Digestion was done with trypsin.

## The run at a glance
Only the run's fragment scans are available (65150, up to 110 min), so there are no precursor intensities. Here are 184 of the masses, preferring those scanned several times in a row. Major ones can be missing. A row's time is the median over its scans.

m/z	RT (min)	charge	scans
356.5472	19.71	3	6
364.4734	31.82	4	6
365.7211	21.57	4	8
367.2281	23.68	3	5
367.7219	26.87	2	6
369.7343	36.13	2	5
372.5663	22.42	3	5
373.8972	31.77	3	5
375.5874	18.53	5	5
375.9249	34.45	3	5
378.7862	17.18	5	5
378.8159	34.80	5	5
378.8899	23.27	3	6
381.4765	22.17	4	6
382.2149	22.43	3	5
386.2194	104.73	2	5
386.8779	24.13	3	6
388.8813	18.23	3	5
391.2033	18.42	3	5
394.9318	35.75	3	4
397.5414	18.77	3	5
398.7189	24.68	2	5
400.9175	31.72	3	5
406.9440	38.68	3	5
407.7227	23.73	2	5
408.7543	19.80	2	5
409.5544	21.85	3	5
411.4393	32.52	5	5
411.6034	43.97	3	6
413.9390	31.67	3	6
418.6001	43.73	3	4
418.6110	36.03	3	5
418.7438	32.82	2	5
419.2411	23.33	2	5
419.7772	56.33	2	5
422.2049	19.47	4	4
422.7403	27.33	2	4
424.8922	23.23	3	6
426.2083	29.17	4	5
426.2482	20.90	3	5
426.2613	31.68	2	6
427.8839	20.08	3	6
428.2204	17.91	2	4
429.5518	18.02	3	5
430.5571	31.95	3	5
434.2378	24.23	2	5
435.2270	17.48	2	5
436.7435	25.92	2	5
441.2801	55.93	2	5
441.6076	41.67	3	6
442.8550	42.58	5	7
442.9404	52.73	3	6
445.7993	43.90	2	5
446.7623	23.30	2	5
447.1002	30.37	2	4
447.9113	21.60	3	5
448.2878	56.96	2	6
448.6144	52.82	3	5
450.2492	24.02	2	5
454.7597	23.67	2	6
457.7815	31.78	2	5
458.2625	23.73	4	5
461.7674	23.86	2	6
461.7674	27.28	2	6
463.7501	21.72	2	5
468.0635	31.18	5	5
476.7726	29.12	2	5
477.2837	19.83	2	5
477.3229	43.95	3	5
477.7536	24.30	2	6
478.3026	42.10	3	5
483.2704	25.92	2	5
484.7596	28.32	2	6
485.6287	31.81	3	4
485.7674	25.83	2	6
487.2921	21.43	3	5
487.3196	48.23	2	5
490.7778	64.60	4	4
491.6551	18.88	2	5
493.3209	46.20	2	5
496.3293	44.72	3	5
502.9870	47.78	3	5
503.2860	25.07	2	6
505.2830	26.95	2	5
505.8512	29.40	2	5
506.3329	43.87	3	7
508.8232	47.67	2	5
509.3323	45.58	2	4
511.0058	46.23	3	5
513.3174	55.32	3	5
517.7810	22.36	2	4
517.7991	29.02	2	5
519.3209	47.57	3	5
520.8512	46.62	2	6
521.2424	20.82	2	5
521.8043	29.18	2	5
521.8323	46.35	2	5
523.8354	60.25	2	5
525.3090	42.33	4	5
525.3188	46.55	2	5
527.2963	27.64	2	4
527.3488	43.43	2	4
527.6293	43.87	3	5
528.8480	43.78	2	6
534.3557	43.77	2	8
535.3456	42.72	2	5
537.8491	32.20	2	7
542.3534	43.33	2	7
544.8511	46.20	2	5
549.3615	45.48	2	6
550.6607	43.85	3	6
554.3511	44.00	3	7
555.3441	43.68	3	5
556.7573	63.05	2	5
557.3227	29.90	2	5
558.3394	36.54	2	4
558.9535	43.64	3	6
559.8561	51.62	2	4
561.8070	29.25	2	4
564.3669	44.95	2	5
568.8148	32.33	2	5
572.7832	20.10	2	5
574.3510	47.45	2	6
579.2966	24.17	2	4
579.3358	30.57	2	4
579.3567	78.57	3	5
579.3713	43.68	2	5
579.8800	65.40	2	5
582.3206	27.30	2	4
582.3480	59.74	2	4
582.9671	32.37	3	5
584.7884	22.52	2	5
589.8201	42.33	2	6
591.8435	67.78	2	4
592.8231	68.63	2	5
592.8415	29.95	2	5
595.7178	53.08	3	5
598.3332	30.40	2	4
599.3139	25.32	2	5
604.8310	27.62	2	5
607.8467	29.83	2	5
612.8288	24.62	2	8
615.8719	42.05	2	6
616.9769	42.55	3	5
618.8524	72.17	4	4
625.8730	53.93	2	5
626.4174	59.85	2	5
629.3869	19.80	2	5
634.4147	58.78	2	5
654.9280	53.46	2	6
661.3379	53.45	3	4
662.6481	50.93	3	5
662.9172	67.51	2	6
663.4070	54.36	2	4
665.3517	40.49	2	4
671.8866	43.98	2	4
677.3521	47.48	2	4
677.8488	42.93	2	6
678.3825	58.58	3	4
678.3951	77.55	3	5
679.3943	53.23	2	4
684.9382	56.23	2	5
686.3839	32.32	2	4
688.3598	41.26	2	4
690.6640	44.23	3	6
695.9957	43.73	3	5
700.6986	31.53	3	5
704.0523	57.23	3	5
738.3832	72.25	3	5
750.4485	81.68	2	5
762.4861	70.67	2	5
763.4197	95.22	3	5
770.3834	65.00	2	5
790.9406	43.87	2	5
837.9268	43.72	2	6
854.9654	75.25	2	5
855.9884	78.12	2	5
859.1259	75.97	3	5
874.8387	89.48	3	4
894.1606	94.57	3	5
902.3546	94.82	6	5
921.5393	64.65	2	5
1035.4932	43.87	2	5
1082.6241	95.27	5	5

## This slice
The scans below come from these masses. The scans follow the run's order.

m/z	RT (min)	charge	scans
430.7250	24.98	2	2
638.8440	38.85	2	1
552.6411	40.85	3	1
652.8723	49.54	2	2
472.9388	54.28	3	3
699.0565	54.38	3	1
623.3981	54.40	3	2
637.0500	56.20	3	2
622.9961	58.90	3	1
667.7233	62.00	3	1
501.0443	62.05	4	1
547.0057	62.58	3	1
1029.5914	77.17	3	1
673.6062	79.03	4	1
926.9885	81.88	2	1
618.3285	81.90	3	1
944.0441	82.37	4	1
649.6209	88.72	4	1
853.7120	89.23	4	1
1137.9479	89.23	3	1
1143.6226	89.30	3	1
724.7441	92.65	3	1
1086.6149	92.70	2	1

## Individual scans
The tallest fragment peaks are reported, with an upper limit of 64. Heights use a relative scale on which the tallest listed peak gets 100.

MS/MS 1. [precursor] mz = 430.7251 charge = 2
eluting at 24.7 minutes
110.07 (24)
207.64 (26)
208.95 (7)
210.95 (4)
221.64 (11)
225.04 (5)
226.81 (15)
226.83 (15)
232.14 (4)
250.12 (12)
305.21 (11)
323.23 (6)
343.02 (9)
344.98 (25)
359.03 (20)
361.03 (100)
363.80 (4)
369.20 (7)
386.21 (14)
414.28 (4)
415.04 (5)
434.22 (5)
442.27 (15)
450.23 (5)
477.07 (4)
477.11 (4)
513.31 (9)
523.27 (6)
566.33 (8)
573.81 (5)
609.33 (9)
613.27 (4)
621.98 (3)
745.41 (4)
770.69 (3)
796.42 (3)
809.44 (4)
Peak labels: none made
Candidate peptides: unknown

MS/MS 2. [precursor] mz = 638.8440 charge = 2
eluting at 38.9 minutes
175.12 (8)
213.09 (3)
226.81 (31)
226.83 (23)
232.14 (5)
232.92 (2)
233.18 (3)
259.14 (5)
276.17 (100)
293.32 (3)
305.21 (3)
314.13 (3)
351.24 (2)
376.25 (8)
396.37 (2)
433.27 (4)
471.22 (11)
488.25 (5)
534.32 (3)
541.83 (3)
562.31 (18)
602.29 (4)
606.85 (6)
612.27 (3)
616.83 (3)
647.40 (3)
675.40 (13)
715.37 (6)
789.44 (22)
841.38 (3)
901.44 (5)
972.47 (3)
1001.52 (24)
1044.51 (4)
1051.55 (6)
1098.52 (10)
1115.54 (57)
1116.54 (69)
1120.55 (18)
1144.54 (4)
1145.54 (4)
Peak labels:
175.12 y1
276.17 y2
488.25 y4
602.29 y5
715.37 y6
901.44 y8
376.25 b1
433.27 b2
562.31 b3
675.40 b4
789.44 b5
1001.52 b7
259.14 y2-NH3
471.22 y4-NH3
534.32 a3
647.40 a4
213.09 internal-PD
314.13 internal-PDT
305.21 tag ion
Candidate peptides: {"[+304.2071]-AGQ[+0.9840]LNPDTR": "50%", "[+304.2071]-AGQ[+0.9840]INPDTR": "50%"}

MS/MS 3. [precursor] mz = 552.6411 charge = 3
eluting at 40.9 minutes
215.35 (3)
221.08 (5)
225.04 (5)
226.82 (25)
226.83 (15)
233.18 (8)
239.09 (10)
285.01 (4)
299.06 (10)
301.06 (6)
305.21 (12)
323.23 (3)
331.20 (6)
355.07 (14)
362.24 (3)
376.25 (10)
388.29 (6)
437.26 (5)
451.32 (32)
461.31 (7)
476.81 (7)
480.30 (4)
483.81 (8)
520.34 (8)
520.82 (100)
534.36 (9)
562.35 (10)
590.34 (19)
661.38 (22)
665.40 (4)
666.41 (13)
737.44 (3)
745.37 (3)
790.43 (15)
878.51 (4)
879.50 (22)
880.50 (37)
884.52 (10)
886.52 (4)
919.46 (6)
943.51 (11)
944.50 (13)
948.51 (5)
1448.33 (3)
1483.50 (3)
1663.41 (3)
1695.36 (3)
Peak labels:
451.32 y1
666.41 y3
737.44 y4
362.24 b1
461.31 b2
590.34 b3
661.38 b4
790.43 b5
919.46 b6
562.35 a3
305.21 tag ion
Candidate peptides: {"[+304.2071]-GVEAEEASQK[+304.2071]": "99%"}

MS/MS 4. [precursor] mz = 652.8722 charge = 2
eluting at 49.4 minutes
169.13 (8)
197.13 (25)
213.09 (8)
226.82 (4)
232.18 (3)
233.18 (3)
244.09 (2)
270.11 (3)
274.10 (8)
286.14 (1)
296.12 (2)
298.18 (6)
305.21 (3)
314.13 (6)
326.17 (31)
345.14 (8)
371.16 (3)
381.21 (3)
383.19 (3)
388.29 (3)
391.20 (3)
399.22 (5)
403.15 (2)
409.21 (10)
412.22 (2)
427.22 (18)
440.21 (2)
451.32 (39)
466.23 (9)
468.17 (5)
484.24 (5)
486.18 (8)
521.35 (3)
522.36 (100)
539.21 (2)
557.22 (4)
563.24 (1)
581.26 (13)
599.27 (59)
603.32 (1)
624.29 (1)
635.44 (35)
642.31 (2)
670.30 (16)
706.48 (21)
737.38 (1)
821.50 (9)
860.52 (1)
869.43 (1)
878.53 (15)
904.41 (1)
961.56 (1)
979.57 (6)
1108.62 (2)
Peak labels: none made
Candidate peptides: unassigned

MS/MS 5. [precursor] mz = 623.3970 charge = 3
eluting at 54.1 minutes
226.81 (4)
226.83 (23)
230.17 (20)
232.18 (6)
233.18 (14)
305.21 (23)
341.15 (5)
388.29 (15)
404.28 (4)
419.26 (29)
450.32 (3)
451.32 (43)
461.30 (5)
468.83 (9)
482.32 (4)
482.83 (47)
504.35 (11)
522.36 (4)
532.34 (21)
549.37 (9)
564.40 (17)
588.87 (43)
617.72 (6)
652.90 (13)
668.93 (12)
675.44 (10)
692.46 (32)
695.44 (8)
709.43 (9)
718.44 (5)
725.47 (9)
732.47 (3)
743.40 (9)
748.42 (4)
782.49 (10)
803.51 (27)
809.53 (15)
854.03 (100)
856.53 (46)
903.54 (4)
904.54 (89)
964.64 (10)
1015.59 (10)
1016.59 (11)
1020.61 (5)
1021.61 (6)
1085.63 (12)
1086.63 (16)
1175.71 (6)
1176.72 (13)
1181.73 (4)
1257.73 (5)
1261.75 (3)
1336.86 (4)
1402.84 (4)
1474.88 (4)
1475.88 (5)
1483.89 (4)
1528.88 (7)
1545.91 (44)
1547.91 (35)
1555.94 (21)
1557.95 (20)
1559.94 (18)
Peak labels:
451.32 y1
564.40 y2
692.46 y3
904.54 y5
1336.86 y6
668.93 y6^2+
725.47 y7^2+
419.26 b1
532.34 b2
964.64 b3
482.83 b3^2+
1176.72 b5
588.87 b5^2+
652.90 b6^2+
709.43 b7^2+
675.44 y3-NH3
504.35 a2
617.72 precursor-NH3^3+
341.15 internal-PDQ
305.21 tag ion
Candidate peptides: {"[+304.2071]-NIK[+304.2071]PDQLK[+304.2071]": "99%"}

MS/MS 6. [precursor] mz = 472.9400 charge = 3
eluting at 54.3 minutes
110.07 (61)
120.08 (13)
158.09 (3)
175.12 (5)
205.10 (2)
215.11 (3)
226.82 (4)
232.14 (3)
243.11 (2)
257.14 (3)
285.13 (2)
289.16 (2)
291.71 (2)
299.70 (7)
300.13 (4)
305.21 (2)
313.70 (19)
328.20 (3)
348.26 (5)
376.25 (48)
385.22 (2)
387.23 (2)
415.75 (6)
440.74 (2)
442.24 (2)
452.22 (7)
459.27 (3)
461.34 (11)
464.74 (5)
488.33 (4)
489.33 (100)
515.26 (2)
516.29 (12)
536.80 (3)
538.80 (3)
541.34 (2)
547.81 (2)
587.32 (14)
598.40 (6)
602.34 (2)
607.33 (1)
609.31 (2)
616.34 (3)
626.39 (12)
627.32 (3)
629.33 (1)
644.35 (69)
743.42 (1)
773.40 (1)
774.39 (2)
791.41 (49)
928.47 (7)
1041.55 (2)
Peak labels:
175.12 y1
232.14 y2
459.27 y4
516.29 y5
587.32 y6
644.35 y7
791.41 y8
928.47 y9
464.74 y9^2+
1041.55 y10
376.25 b1
489.33 b2
626.39 b3
313.70 b3^2+
387.23 b4^2+
415.75 b5^2+
536.80 b8^2+
158.09 y1-NH3
215.11 y2-NH3
328.20 y3-NH3
442.24 y4-NH3
627.32 y7-NH3
774.39 y8-NH3
348.26 a1
461.34 a2
598.40 a3
205.10 internal-FG
243.11 internal-AGN
257.14 internal-HF-CO
285.13 internal-HF
300.13 internal-GAGN
110.07 H immonium
120.08 F immonium
305.21 tag ion
Candidate peptides: {"[+304.2071]-ALHFGAGNIGR": "99%"}

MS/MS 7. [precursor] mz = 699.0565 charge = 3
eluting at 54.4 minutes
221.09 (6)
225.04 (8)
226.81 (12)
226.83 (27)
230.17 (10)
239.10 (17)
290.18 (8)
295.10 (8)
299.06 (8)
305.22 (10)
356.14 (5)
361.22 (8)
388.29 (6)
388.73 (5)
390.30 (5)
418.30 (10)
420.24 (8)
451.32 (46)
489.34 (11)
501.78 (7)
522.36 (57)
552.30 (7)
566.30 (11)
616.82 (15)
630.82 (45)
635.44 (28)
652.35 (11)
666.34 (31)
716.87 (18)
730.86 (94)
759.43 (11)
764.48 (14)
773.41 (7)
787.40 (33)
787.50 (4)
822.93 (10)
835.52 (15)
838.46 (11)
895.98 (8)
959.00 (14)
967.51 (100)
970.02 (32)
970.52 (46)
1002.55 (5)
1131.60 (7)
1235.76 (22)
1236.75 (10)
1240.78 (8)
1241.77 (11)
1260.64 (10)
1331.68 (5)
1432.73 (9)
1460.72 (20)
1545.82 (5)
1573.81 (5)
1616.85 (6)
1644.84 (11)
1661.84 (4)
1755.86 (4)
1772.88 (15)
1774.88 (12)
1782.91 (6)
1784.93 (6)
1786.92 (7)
Peak labels:
451.32 y1
522.36 y2
635.44 y3
764.48 y4
835.52 y5
838.46 y12^2+
420.24 b1
388.73 b4^2+
1002.55 b6
501.78 b6^2+
1131.60 b7
566.30 b7^2+
1260.64 b8
630.82 b8^2+
1331.68 b9
666.34 b9^2+
1460.72 b10
730.86 b10^2+
1573.81 b11
787.40 b11^2+
1644.84 b12
822.93 b12^2+
759.43 b4-NH3
1432.73 a10
1616.85 a12
356.14 internal-PEE
305.22 tag ion
Candidate peptides: {"[+304.2071]-DRLSPEEEAELAK[+304.2071]": "99%"}

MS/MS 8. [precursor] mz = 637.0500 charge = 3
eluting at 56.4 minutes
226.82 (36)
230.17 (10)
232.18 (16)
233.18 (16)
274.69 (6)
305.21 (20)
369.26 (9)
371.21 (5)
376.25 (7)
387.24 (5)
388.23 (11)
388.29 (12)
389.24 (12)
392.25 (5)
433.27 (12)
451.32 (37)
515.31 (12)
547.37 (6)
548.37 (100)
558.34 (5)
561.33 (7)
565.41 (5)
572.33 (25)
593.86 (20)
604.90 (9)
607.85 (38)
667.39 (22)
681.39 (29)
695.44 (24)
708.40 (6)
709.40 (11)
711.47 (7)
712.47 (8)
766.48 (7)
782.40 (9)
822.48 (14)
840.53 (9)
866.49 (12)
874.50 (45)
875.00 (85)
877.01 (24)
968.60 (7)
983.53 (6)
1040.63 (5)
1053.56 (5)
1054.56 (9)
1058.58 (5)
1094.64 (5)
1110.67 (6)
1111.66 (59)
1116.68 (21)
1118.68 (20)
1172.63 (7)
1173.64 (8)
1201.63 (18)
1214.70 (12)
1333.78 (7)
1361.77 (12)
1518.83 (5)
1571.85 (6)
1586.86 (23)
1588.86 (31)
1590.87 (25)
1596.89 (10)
Peak labels:
451.32 y1
548.37 y2
274.69 y2^2+
695.44 y3
766.48 y4
1172.63 y7
369.26 b1^2+
515.31 b3^2+
572.33 b4^2+
1214.70 b5
607.85 b5^2+
1361.77 b6
681.39 b6^2+
1333.78 a6
305.21 tag ion
1173.64 y7 isotope
Candidate peptides: {"[+304.2071]-K[+304.2071]YENAFPK[+304.2071]": "99%"}

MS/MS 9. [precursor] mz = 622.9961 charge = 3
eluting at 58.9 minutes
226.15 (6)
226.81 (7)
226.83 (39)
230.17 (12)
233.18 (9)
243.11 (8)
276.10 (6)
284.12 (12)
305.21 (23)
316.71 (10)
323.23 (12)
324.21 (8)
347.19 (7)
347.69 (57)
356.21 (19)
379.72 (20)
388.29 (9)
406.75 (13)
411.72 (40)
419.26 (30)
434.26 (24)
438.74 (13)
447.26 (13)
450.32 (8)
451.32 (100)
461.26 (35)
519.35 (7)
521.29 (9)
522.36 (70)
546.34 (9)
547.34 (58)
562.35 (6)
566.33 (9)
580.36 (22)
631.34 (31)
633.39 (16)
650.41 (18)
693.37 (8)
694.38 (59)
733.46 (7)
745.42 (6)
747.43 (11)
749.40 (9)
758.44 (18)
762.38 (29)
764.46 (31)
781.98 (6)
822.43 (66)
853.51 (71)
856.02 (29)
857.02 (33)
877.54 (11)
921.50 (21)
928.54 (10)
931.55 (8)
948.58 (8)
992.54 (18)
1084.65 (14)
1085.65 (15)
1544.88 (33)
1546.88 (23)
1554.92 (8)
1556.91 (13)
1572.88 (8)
Peak labels:
451.32 y1
580.36 y2
419.26 b1
631.34 b3
762.38 b4
562.35 y2-H2O
305.21 tag ion
Candidate peptides: {"[+304.2071]-NPDMPADELEK[+304.2071]": "98%"}
Likely also present: [+304.2071]-EIM[+15.9949]QVALNQAK[+304.2071] (3+), giving y2 522.36, b2 547.34, y3 650.41, b3 694.38, y4 764.46, b4 822.43, y5 877.54, b5 921.50, y6 948.58, b6 992.54

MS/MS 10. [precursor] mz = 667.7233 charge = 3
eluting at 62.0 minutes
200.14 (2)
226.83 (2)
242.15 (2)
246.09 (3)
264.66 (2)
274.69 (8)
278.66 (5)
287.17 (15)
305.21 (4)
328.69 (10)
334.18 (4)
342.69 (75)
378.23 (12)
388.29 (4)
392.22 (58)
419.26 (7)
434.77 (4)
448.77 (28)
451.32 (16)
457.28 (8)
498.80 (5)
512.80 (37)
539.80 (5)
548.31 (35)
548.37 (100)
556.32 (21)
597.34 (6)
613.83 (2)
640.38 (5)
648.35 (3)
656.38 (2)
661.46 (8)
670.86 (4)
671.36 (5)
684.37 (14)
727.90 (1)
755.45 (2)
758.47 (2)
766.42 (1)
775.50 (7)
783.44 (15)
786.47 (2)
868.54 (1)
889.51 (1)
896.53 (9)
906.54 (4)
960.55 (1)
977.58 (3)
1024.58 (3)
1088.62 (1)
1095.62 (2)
Peak labels:
451.32 y1
548.37 y2
274.69 y2^2+
661.46 y3
775.50 y4
906.54 y5
977.58 y6
419.26 b1
556.32 b2
278.66 b2^2+
684.37 b3
342.69 b3^2+
783.44 b4
392.22 b4^2+
896.53 b5
448.77 b5^2+
1024.58 b6
512.80 b6^2+
1095.62 b7
548.31 b7^2+
613.83 b8^2+
670.86 b9^2+
758.47 y4-NH3
889.51 y5-NH3
960.55 y6-NH3
334.18 b3-NH3^2+
766.42 b4-NH3
539.80 b7-NH3^2+
656.38 a3
755.45 a4
868.54 a5
242.15 internal-LQ
246.09 internal-MN
305.21 tag ion
671.36 b9^2+ isotope
Candidate peptides: {"[+304.2071]-NHQVLQAMNLPK[+304.2071]": "99%"}

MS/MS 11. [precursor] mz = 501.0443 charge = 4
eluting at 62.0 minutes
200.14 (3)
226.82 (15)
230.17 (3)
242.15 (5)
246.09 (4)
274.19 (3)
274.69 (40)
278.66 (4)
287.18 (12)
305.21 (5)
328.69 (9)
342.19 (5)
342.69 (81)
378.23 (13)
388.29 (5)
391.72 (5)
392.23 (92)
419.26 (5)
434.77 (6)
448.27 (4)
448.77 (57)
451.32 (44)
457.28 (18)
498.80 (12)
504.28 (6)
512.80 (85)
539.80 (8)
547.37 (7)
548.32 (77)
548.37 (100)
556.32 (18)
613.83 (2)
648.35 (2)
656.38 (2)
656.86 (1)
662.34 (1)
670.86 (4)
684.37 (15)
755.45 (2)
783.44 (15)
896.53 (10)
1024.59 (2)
The same neutral mass as scan 10, at another charge and at about the same time. Recurring here: scan 10's b6, b6^2+, b7^2+, b8^2+, b9^2+, y1, y2 and y2^2+.
Peak labels:
451.32 y1
548.37 y2
274.69 y2^2+
419.26 b1
556.32 b2
278.66 b2^2+
684.37 b3
342.69 b3^2+
783.44 b4
392.23 b4^2+
896.53 b5
448.77 b5^2+
1024.59 b6
512.80 b6^2+
548.32 b7^2+
613.83 b8^2+
670.86 b9^2+
504.28 b6-NH3^2+
539.80 b7-NH3^2+
662.34 b9-NH3^2+
656.38 a3
755.45 a4
242.15 internal-LQ
246.09 internal-MN
305.21 tag ion
Candidate peptides: {"[+304.2071]-NHQVLQAMNLPK[+304.2071]": "99%"}

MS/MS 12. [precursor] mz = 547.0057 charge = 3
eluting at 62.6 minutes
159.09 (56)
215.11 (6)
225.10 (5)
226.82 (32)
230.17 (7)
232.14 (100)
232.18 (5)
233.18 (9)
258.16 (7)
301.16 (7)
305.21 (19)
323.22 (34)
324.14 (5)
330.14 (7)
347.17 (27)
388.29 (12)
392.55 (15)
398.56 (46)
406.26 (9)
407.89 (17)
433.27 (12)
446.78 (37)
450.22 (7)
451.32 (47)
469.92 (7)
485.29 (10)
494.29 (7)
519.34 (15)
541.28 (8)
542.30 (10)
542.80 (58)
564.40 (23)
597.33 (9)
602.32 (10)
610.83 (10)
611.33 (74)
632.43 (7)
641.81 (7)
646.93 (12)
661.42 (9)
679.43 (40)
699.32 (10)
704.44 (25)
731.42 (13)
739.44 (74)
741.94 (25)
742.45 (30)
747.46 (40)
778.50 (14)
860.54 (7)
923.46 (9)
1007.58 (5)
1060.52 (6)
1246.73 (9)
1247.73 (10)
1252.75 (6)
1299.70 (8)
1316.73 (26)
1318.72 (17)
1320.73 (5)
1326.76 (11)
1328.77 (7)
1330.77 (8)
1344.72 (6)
Peak labels:
232.14 y2
347.17 y3
446.78 y5^2+
1007.58 y6
406.26 b1
519.34 b2
632.43 b3
747.46 b4
860.54 b5
646.93 b6^2+
704.44 b7^2+
215.11 y2-NH3
330.14 y3-NH3
661.42 internal-DLK[+304.2071]
305.21 tag ion
Candidate peptides: {"[+304.2071]-TLIDLK[+304.2071]N[+0.9840]GR": "99%"}

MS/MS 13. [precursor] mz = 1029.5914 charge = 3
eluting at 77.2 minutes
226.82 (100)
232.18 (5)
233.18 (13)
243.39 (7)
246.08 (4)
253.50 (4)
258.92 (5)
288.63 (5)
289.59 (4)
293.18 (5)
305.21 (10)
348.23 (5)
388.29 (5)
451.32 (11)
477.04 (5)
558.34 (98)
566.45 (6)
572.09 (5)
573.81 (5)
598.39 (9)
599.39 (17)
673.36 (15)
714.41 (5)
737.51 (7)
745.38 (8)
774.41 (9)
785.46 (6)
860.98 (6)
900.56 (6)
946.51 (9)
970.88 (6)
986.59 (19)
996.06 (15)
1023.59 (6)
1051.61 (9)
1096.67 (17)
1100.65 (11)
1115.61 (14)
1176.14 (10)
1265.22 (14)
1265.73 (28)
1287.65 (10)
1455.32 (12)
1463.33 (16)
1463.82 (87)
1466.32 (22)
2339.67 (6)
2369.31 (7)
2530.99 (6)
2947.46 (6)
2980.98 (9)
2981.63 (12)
Peak labels:
558.34 y6
673.36 y7
774.41 y8
1115.61 y11
1287.65 y13
996.06 y17^2+
737.51 b1
1096.67 b4
900.56 b8^2+
986.59 b10^2+
1100.65 b12^2+
1265.22 b15^2+
1023.59 precursor-H2O^3+
305.21 tag ion
1265.73 b15^2+ isotope
Candidate peptides: {"[+304.2071]-K[+304.2071]LMDSIAK[+304.2071]GDEVLTN[+0.9840]GGLVGR": "90%"}

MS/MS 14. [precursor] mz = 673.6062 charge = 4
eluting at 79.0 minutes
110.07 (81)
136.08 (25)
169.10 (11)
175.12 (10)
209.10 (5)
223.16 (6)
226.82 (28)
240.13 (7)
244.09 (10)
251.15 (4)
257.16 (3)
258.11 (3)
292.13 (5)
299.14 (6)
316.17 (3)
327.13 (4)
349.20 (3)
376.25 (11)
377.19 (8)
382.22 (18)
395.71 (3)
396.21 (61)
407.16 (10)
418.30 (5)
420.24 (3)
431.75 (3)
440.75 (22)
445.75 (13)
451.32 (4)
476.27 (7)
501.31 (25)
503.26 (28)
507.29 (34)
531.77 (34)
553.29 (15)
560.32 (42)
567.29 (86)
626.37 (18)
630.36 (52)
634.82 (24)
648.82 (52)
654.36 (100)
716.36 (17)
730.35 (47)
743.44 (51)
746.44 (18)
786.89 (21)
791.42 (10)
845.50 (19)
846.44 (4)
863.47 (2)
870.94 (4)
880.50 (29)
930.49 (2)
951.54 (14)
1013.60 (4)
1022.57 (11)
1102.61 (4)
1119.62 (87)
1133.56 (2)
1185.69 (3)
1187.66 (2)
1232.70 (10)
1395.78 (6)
Peak labels:
175.12 y1
501.31 y5
630.36 y6
743.44 y7
880.50 y8
440.75 y8^2+
951.54 y9
476.27 y9^2+
1022.57 y10
1119.62 y11
560.32 y11^2+
1232.70 y12
1395.78 y13
376.25 b1
507.29 b2
654.36 b3
791.42 b4
396.21 b4^2+
445.75 b5^2+
503.26 b6^2+
531.77 b7^2+
1133.56 b8
567.29 b8^2+
648.82 b9^2+
730.35 b10^2+
786.89 b11^2+
870.94 b13^2+
257.16 y2-NH3
863.47 y8-NH3
431.75 y8-H2O^2+
1102.61 y11-NH3
626.37 a3
169.10 internal-PA
209.10 internal-AH
223.16 internal-HI-CO
240.13 internal-PAA
244.09 internal-DGA
251.15 internal-HI
258.11 internal-EGA
292.13 internal-GAY
299.14 internal-YY-CO
327.13 internal-YY
377.19 internal-PAAH
407.16 internal-DGAY
110.07 H immonium
136.08 Y immonium
Candidate peptides: {"[+304.2071]-AMFHVDGAYYLPAAHIEGAVVR": "99%"}

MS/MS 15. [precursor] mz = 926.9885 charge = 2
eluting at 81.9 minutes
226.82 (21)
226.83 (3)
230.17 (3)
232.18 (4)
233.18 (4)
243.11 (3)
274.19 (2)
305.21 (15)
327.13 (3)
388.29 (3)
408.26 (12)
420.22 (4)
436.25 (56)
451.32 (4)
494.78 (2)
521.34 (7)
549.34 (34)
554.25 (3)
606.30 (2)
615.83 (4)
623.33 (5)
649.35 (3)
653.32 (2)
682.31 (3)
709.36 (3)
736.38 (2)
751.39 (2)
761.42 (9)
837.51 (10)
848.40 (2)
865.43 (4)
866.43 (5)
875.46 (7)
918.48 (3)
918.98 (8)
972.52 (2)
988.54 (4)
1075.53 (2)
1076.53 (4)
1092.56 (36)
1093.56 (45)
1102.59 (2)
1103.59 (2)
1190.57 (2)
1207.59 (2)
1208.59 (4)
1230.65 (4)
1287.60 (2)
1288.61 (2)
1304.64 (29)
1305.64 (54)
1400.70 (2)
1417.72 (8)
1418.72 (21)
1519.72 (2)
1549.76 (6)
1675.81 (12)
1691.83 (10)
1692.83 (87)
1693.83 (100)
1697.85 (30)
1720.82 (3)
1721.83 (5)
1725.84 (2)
Peak labels:
274.19 y2
623.33 y4
751.39 y5
865.43 y6
1092.56 y8
1207.59 y9
1304.64 y10
1417.72 y11
709.36 y11^2+
436.25 b1
549.34 b2
761.42 b4
875.46 b5
988.54 b6
1102.59 b7
1230.65 b8
420.22 y3-NH3
606.30 y4-NH3
848.40 y6-NH3
1075.53 y8-NH3
1190.57 y9-NH3
1287.60 y10-NH3
1400.70 y11-NH3
408.26 a1
521.34 a2
918.48 precursor-NH3^2+
327.13 internal-PDN
554.25 internal-PDNIN
682.31 internal-PDNINQ
305.21 tag ion
1093.56 y8 isotope
1103.59 b7 isotope
1208.59 y9 isotope
1288.61 y10-NH3 isotope
Candidate peptides: {"[+304.2071]-MLPDNINQWYVR": "99%"}

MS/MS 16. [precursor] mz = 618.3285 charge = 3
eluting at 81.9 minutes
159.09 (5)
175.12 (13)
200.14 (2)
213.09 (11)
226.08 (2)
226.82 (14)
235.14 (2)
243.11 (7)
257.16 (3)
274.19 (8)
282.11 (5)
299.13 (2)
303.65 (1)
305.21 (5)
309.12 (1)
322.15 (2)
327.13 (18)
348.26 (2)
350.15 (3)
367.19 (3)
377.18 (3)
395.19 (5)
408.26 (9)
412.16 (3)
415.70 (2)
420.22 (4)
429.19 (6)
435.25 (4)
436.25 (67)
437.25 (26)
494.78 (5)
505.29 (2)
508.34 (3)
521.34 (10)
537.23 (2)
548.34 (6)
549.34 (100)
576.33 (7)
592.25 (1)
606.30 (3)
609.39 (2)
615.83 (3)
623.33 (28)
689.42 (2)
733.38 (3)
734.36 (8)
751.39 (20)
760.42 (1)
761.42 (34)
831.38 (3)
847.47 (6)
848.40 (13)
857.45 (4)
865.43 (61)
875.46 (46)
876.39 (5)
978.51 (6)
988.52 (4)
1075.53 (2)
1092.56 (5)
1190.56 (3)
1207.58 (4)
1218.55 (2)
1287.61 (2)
Same neutral mass as scan 15, in a different charge state and at about the same time. The peaks in common include that scan's b4, b5, y2, y4, y5, y6, y8 and y9.
Peak labels:
175.12 y1
274.19 y2
437.25 y3
623.33 y4
751.39 y5
865.43 y6
978.51 y7
1092.56 y8
1207.58 y9
436.25 b1
549.34 b2
761.42 b4
875.46 b5
257.16 y2-NH3
420.22 y3-NH3
606.30 y4-NH3
303.65 y4-NH3^2+
734.36 y5-NH3
848.40 y6-NH3
1075.53 y8-NH3
1190.56 y9-NH3
1287.61 y10-NH3
857.45 b5-H2O
408.26 a1
521.34 a2
213.09 internal-PD
243.11 internal-NQ
322.15 internal-WY-CO
327.13 internal-PDN
350.15 internal-WY
429.19 internal-NQW
592.25 internal-NQWY
159.09 W immonium
305.21 tag ion
Candidate peptides: {"[+304.2071]-MLPDNINQWYVR": "99%"}

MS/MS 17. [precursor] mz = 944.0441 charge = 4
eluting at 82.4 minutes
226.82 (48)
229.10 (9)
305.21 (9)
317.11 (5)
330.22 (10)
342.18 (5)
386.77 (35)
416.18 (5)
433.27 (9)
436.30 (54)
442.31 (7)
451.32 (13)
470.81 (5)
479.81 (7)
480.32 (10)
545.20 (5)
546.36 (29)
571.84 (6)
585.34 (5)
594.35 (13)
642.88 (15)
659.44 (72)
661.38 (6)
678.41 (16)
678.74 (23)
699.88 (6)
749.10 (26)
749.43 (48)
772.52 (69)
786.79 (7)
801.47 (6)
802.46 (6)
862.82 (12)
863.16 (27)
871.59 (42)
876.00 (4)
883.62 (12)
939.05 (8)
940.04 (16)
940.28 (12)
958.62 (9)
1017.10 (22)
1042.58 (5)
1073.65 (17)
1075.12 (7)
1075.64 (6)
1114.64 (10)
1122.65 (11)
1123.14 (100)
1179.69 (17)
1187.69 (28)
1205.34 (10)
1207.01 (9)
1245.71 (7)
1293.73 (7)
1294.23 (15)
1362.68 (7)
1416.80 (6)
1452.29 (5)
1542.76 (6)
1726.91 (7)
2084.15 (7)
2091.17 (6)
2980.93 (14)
Peak labels:
451.32 y1
883.62 y2
442.31 y2^2+
939.05 y8^2+
1017.10 y10^2+
678.41 y10^3+
1123.14 y12^2+
749.10 y12^3+
1179.69 y13^2+
786.79 y13^3+
1293.73 y15^2+
862.82 y15^3+
433.27 b2
546.36 b3
659.44 b4
772.52 b5
871.59 b6
958.62 b7
1073.65 b8
1187.69 b9
1114.64 y12-NH3^2+
229.10 internal-PM
317.11 internal-SDN
342.18 internal-PMI
416.18 internal-VSDN
801.47 internal-PDGVK[+304.2071]
305.21 tag ion
678.74 y10^3+ isotope
749.43 y12^3+ isotope
863.16 y15^3+ isotope
1294.23 y15^2+ isotope
Candidate peptides: {"[+304.2071]-GALLLVSDNPMIPDGVK[+304.2071]TEESDK[+304.2071]K[+304.2071]": "99%"}

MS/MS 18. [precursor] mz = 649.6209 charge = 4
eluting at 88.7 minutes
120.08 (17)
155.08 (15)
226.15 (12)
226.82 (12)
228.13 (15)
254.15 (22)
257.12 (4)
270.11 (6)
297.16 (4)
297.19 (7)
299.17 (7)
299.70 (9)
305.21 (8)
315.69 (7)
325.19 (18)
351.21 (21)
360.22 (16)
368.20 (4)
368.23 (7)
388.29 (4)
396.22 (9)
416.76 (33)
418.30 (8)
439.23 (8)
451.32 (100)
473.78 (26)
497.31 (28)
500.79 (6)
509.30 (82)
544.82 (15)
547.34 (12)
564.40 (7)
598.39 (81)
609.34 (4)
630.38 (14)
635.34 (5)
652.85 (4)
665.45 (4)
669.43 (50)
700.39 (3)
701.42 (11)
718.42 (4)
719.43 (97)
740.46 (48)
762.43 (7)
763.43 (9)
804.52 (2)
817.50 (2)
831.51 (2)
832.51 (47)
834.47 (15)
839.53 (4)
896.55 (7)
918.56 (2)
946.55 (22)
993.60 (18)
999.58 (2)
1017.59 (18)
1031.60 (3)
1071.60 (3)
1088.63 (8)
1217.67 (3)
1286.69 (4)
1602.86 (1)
Peak labels:
451.32 y1
598.39 y2
299.70 y2^2+
669.43 y3
740.46 y4
839.53 y5
896.55 y6
993.60 y7
497.31 y7^2+
418.30 b1
547.34 b2
719.43 b4
832.51 b5
946.55 b6
1017.59 b7
1088.63 b8
1217.67 b9
1602.86 b14
630.38 b3-H2O
701.42 b4-H2O
999.58 b7-H2O
1071.60 b8-NH3
1286.69 b10-H2O
804.52 a5
918.56 a6
155.08 internal-PG
228.13 internal-LN
254.15 internal-PGV
257.12 internal-NAA
299.17 internal-ALN
325.19 internal-APGV
396.22 internal-PGVAA
120.08 F immonium
305.21 tag ion
Candidate peptides: {"[+304.2071]-LETALNAAESLGGAPGVAAFK[+304.2071]": "99%"}

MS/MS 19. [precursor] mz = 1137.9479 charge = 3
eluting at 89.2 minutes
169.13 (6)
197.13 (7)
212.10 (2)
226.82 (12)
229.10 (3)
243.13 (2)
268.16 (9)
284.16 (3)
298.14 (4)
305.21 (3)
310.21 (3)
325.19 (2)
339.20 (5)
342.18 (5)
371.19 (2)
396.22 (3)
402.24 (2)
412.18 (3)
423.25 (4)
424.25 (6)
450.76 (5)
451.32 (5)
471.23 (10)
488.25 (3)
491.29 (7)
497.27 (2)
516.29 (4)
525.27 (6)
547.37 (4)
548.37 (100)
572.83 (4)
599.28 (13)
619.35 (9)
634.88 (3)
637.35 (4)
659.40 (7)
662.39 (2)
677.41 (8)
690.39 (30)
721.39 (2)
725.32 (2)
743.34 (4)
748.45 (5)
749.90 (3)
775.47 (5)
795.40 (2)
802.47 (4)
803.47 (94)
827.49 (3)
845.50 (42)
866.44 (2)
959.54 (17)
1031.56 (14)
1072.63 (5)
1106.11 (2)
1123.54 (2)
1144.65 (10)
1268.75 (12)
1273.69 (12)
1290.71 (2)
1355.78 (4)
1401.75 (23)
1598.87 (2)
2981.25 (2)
Peak labels:
451.32 y1
548.37 y2
677.41 y3
748.45 y4
845.50 y5
423.25 y5^2+
959.54 y6
1072.63 y7
1268.75 y9
634.88 y9^2+
1355.78 y10
491.29 b1
619.35 b2
690.39 b3
803.47 b4
1031.56 b6
1144.65 b7
1273.69 b8
1401.75 b9
659.40 y3-H2O
827.49 y5-H2O
662.39 a3
775.47 a4
169.13 internal-PV-CO
197.13 internal-PV
212.10 internal-NP
229.10 internal-PM
243.13 internal-LE
268.16 internal-PVA
284.16 internal-SPV
298.14 internal-PAE
310.21 internal-PVI
325.19 internal-QPV
339.20 internal-PVAA
342.18 internal-LPM
371.19 internal-LEQ
396.22 internal-QPVA
412.18 internal-NPAE
424.25 internal-PVIN
471.23 internal-PMLE
525.27 internal-PVAAGE
599.28 internal-PMLEQ
305.21 tag ion
Candidate peptides: {"[+304.2071]-WQALPMLEQPVAAGEMSPVINPAEPK[+304.2071]": "99%"}

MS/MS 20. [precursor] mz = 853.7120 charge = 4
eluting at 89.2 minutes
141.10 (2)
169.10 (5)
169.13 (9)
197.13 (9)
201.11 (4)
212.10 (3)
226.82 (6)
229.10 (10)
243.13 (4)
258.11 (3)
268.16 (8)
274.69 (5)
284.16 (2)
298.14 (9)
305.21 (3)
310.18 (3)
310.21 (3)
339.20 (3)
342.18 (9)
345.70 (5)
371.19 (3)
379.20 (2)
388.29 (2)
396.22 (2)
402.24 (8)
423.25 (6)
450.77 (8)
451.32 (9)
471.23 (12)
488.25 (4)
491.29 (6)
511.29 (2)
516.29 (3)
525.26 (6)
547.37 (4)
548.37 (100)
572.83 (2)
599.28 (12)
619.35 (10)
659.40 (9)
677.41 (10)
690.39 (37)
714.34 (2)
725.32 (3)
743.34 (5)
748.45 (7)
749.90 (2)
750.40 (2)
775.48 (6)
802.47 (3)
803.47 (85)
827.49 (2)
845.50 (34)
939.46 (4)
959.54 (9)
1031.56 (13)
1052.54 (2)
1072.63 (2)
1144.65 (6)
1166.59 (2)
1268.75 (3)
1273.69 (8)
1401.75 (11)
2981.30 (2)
Same neutral mass as scan 19, at another charge and at about the same time. Recurring here: that scan's y2, y3, y4, y5, y5^2+, y6, y7 and y9.
Peak labels:
451.32 y1
548.37 y2
274.69 y2^2+
677.41 y3
748.45 y4
845.50 y5
423.25 y5^2+
959.54 y6
1072.63 y7
1268.75 y9
491.29 b1
619.35 b2
690.39 b3
803.47 b4
1031.56 b6
1144.65 b7
1273.69 b8
1401.75 b9
659.40 y3-H2O
827.49 y5-H2O
775.48 a4
141.10 internal-PA-CO
169.10 internal-PA
169.13 internal-PV-CO
197.13 internal-PV
201.11 internal-PM-CO
212.10 internal-NP
229.10 internal-PM
243.13 internal-LE
258.11 internal-EQ
268.16 internal-PVA
284.16 internal-SPV
298.14 internal-PAE
310.21 internal-PVI
339.20 internal-PVAA
342.18 internal-LPM
371.19 internal-LEQ
396.22 internal-QPVA
471.23 internal-PMLE
525.26 internal-PVAAGE
599.28 internal-PMLEQ
305.21 tag ion
Candidate peptides: {"[+304.2071]-WQALPMLEQPVAAGEMSPVINPAEPK[+304.2071]": "99%"}

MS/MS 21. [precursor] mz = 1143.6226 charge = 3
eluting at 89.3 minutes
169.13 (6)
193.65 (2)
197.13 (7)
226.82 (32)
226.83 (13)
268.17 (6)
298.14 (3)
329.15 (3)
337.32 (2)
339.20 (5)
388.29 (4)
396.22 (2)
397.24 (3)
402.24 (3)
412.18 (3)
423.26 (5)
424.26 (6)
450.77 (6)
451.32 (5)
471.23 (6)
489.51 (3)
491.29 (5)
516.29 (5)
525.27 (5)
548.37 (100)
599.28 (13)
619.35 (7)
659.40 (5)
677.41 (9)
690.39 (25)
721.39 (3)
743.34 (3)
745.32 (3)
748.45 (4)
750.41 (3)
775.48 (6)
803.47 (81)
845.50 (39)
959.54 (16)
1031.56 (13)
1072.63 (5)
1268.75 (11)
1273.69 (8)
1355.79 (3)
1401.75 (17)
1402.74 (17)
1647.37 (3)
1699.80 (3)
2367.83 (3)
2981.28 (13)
Peak labels:
451.32 y1
548.37 y2
677.41 y3
748.45 y4
845.50 y5
423.26 y5^2+
959.54 y6
1072.63 y7
1268.75 y9
1355.79 y10
491.29 b1
619.35 b2
690.39 b3
803.47 b4
1031.56 b6
1273.69 b8
1401.75 b9
659.40 y3-H2O
775.48 a4
169.13 internal-PV-CO
197.13 internal-PV
268.17 internal-PVA
298.14 internal-PAE
329.15 internal-AAGE
339.20 internal-PVAA
396.22 internal-QPVA
397.24 internal-SPVI
412.18 internal-NPAE
424.26 internal-PVIN
471.23 internal-PMLE
525.27 internal-PVAAGE
599.28 internal-PMLEQ
1402.74 b9 isotope
Candidate peptides: {"[+304.2071]-WQALPMLEQPVAAGEM[+15.9949]SPVINPAEPK[+304.2071] at M+1": "80%", "[+304.2071]-WQALPMLEQP[+15.9949]VAAGEMSPVINPAEPK[+304.2071] at M+1": "5%"}

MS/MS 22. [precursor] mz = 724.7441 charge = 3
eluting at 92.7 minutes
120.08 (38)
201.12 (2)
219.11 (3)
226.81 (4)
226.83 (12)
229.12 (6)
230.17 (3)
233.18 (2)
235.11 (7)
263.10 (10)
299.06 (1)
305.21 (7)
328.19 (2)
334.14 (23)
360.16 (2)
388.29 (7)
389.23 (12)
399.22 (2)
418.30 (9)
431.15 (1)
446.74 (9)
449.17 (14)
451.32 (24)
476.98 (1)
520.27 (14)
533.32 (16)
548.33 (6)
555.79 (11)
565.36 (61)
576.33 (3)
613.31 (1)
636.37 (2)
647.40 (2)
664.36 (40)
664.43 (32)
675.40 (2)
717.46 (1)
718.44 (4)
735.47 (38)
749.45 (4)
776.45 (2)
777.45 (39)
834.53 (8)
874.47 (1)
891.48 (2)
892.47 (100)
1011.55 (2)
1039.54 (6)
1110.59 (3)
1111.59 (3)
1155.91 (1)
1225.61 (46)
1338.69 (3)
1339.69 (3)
Peak labels:
451.32 y1
565.36 y2
664.43 y3
735.47 y4
834.53 y5
418.30 b1
533.32 b2
664.36 b3
777.45 b4
892.47 b5
1039.54 b6
1225.61 b8
1338.69 b9
548.33 y2-NH3
647.40 y3-NH3
717.46 y4-H2O
718.44 y4-NH3
874.47 b5-H2O
636.37 a3
749.45 a4
1011.55 a6
201.12 internal-ID-CO
219.11 internal-FA
229.12 internal-ID
235.11 internal-DF-CO
263.10 internal-DF
328.19 internal-DLV
334.14 internal-DFA
360.16 internal-DMI
399.22 internal-ADLV
449.17 internal-DFAD
120.08 F immonium
305.21 tag ion
1339.69 b9 isotope
Candidate peptides: {"[+304.2071]-IDMIDFADLVAVNK[+304.2071]": "99%"}

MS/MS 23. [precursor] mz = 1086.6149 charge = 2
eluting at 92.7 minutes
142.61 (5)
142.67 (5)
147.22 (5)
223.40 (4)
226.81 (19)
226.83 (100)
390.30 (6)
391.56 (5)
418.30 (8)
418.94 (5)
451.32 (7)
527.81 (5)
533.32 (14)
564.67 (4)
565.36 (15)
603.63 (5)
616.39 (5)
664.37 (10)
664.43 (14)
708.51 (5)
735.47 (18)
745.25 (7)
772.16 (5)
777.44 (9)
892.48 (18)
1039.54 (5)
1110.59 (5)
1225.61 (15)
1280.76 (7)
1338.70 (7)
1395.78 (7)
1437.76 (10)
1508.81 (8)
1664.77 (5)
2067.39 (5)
The same neutral mass as scan 22, in a different charge state and at about the same time. The peaks in common include that scan's b5, b6, b8, b9, y1, y2, y3 and y4.
Peak labels:
451.32 y1
565.36 y2
664.43 y3
735.47 y4
1280.76 y9
1395.78 y10
418.30 b1
533.32 b2
664.37 b3
777.44 b4
892.48 b5
1039.54 b6
1110.59 b7
1225.61 b8
1338.70 b9
1437.76 b10
1508.81 b11
390.30 a1
Candidate peptides: {"[+304.2071]-IDMIDFADLVAVNK[+304.2071]": "99%"}

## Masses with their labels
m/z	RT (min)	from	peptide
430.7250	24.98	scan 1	no label
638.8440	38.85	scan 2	[+304.2071]-AGQ[+0.9840]LNPDTR (I or L uncertain)
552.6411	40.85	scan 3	[+304.2071]-GVEAEEASQK[+304.2071]
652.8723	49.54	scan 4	no label
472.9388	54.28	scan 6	[+304.2071]-ALHFGAGNIGR
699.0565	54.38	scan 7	[+304.2071]-DRLSPEEEAELAK[+304.2071]
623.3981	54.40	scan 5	[+304.2071]-NIK[+304.2071]PDQLK[+304.2071]
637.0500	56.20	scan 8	[+304.2071]-K[+304.2071]YENAFPK[+304.2071]
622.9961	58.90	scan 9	[+304.2071]-NPDMPADELEK[+304.2071]
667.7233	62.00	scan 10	[+304.2071]-NHQVLQAMNLPK[+304.2071]
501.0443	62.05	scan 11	[+304.2071]-NHQVLQAMNLPK[+304.2071]
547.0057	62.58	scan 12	[+304.2071]-TLIDLK[+304.2071]N[+0.9840]GR
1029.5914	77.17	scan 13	[+304.2071]-K[+304.2071]LMDSIAK[+304.2071]GDEVLTN[+0.9840]GGLVGR
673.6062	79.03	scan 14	[+304.2071]-AMFHVDGAYYLPAAHIEGAVVR
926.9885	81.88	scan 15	[+304.2071]-MLPDNINQWYVR
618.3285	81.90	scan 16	[+304.2071]-MLPDNINQWYVR
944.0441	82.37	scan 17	[+304.2071]-GALLLVSDNPMIPDGVK[+304.2071]TEESDK[+304.2071]K[+304.2071]
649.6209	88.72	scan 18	[+304.2071]-LETALNAAESLGGAPGVAAFK[+304.2071]
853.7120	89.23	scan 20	[+304.2071]-WQALPMLEQPVAAGEMSPVINPAEPK[+304.2071]
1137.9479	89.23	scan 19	[+304.2071]-WQALPMLEQPVAAGEMSPVINPAEPK[+304.2071]
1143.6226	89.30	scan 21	[+304.2071]-WQALPMLEQPVAAGEM[+15.9949]SPVINPAEPK[+304.2071] at M+1 (site uncertain)
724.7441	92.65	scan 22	[+304.2071]-IDMIDFADLVAVNK[+304.2071]
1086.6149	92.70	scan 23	[+304.2071]-IDMIDFADLVAVNK[+304.2071]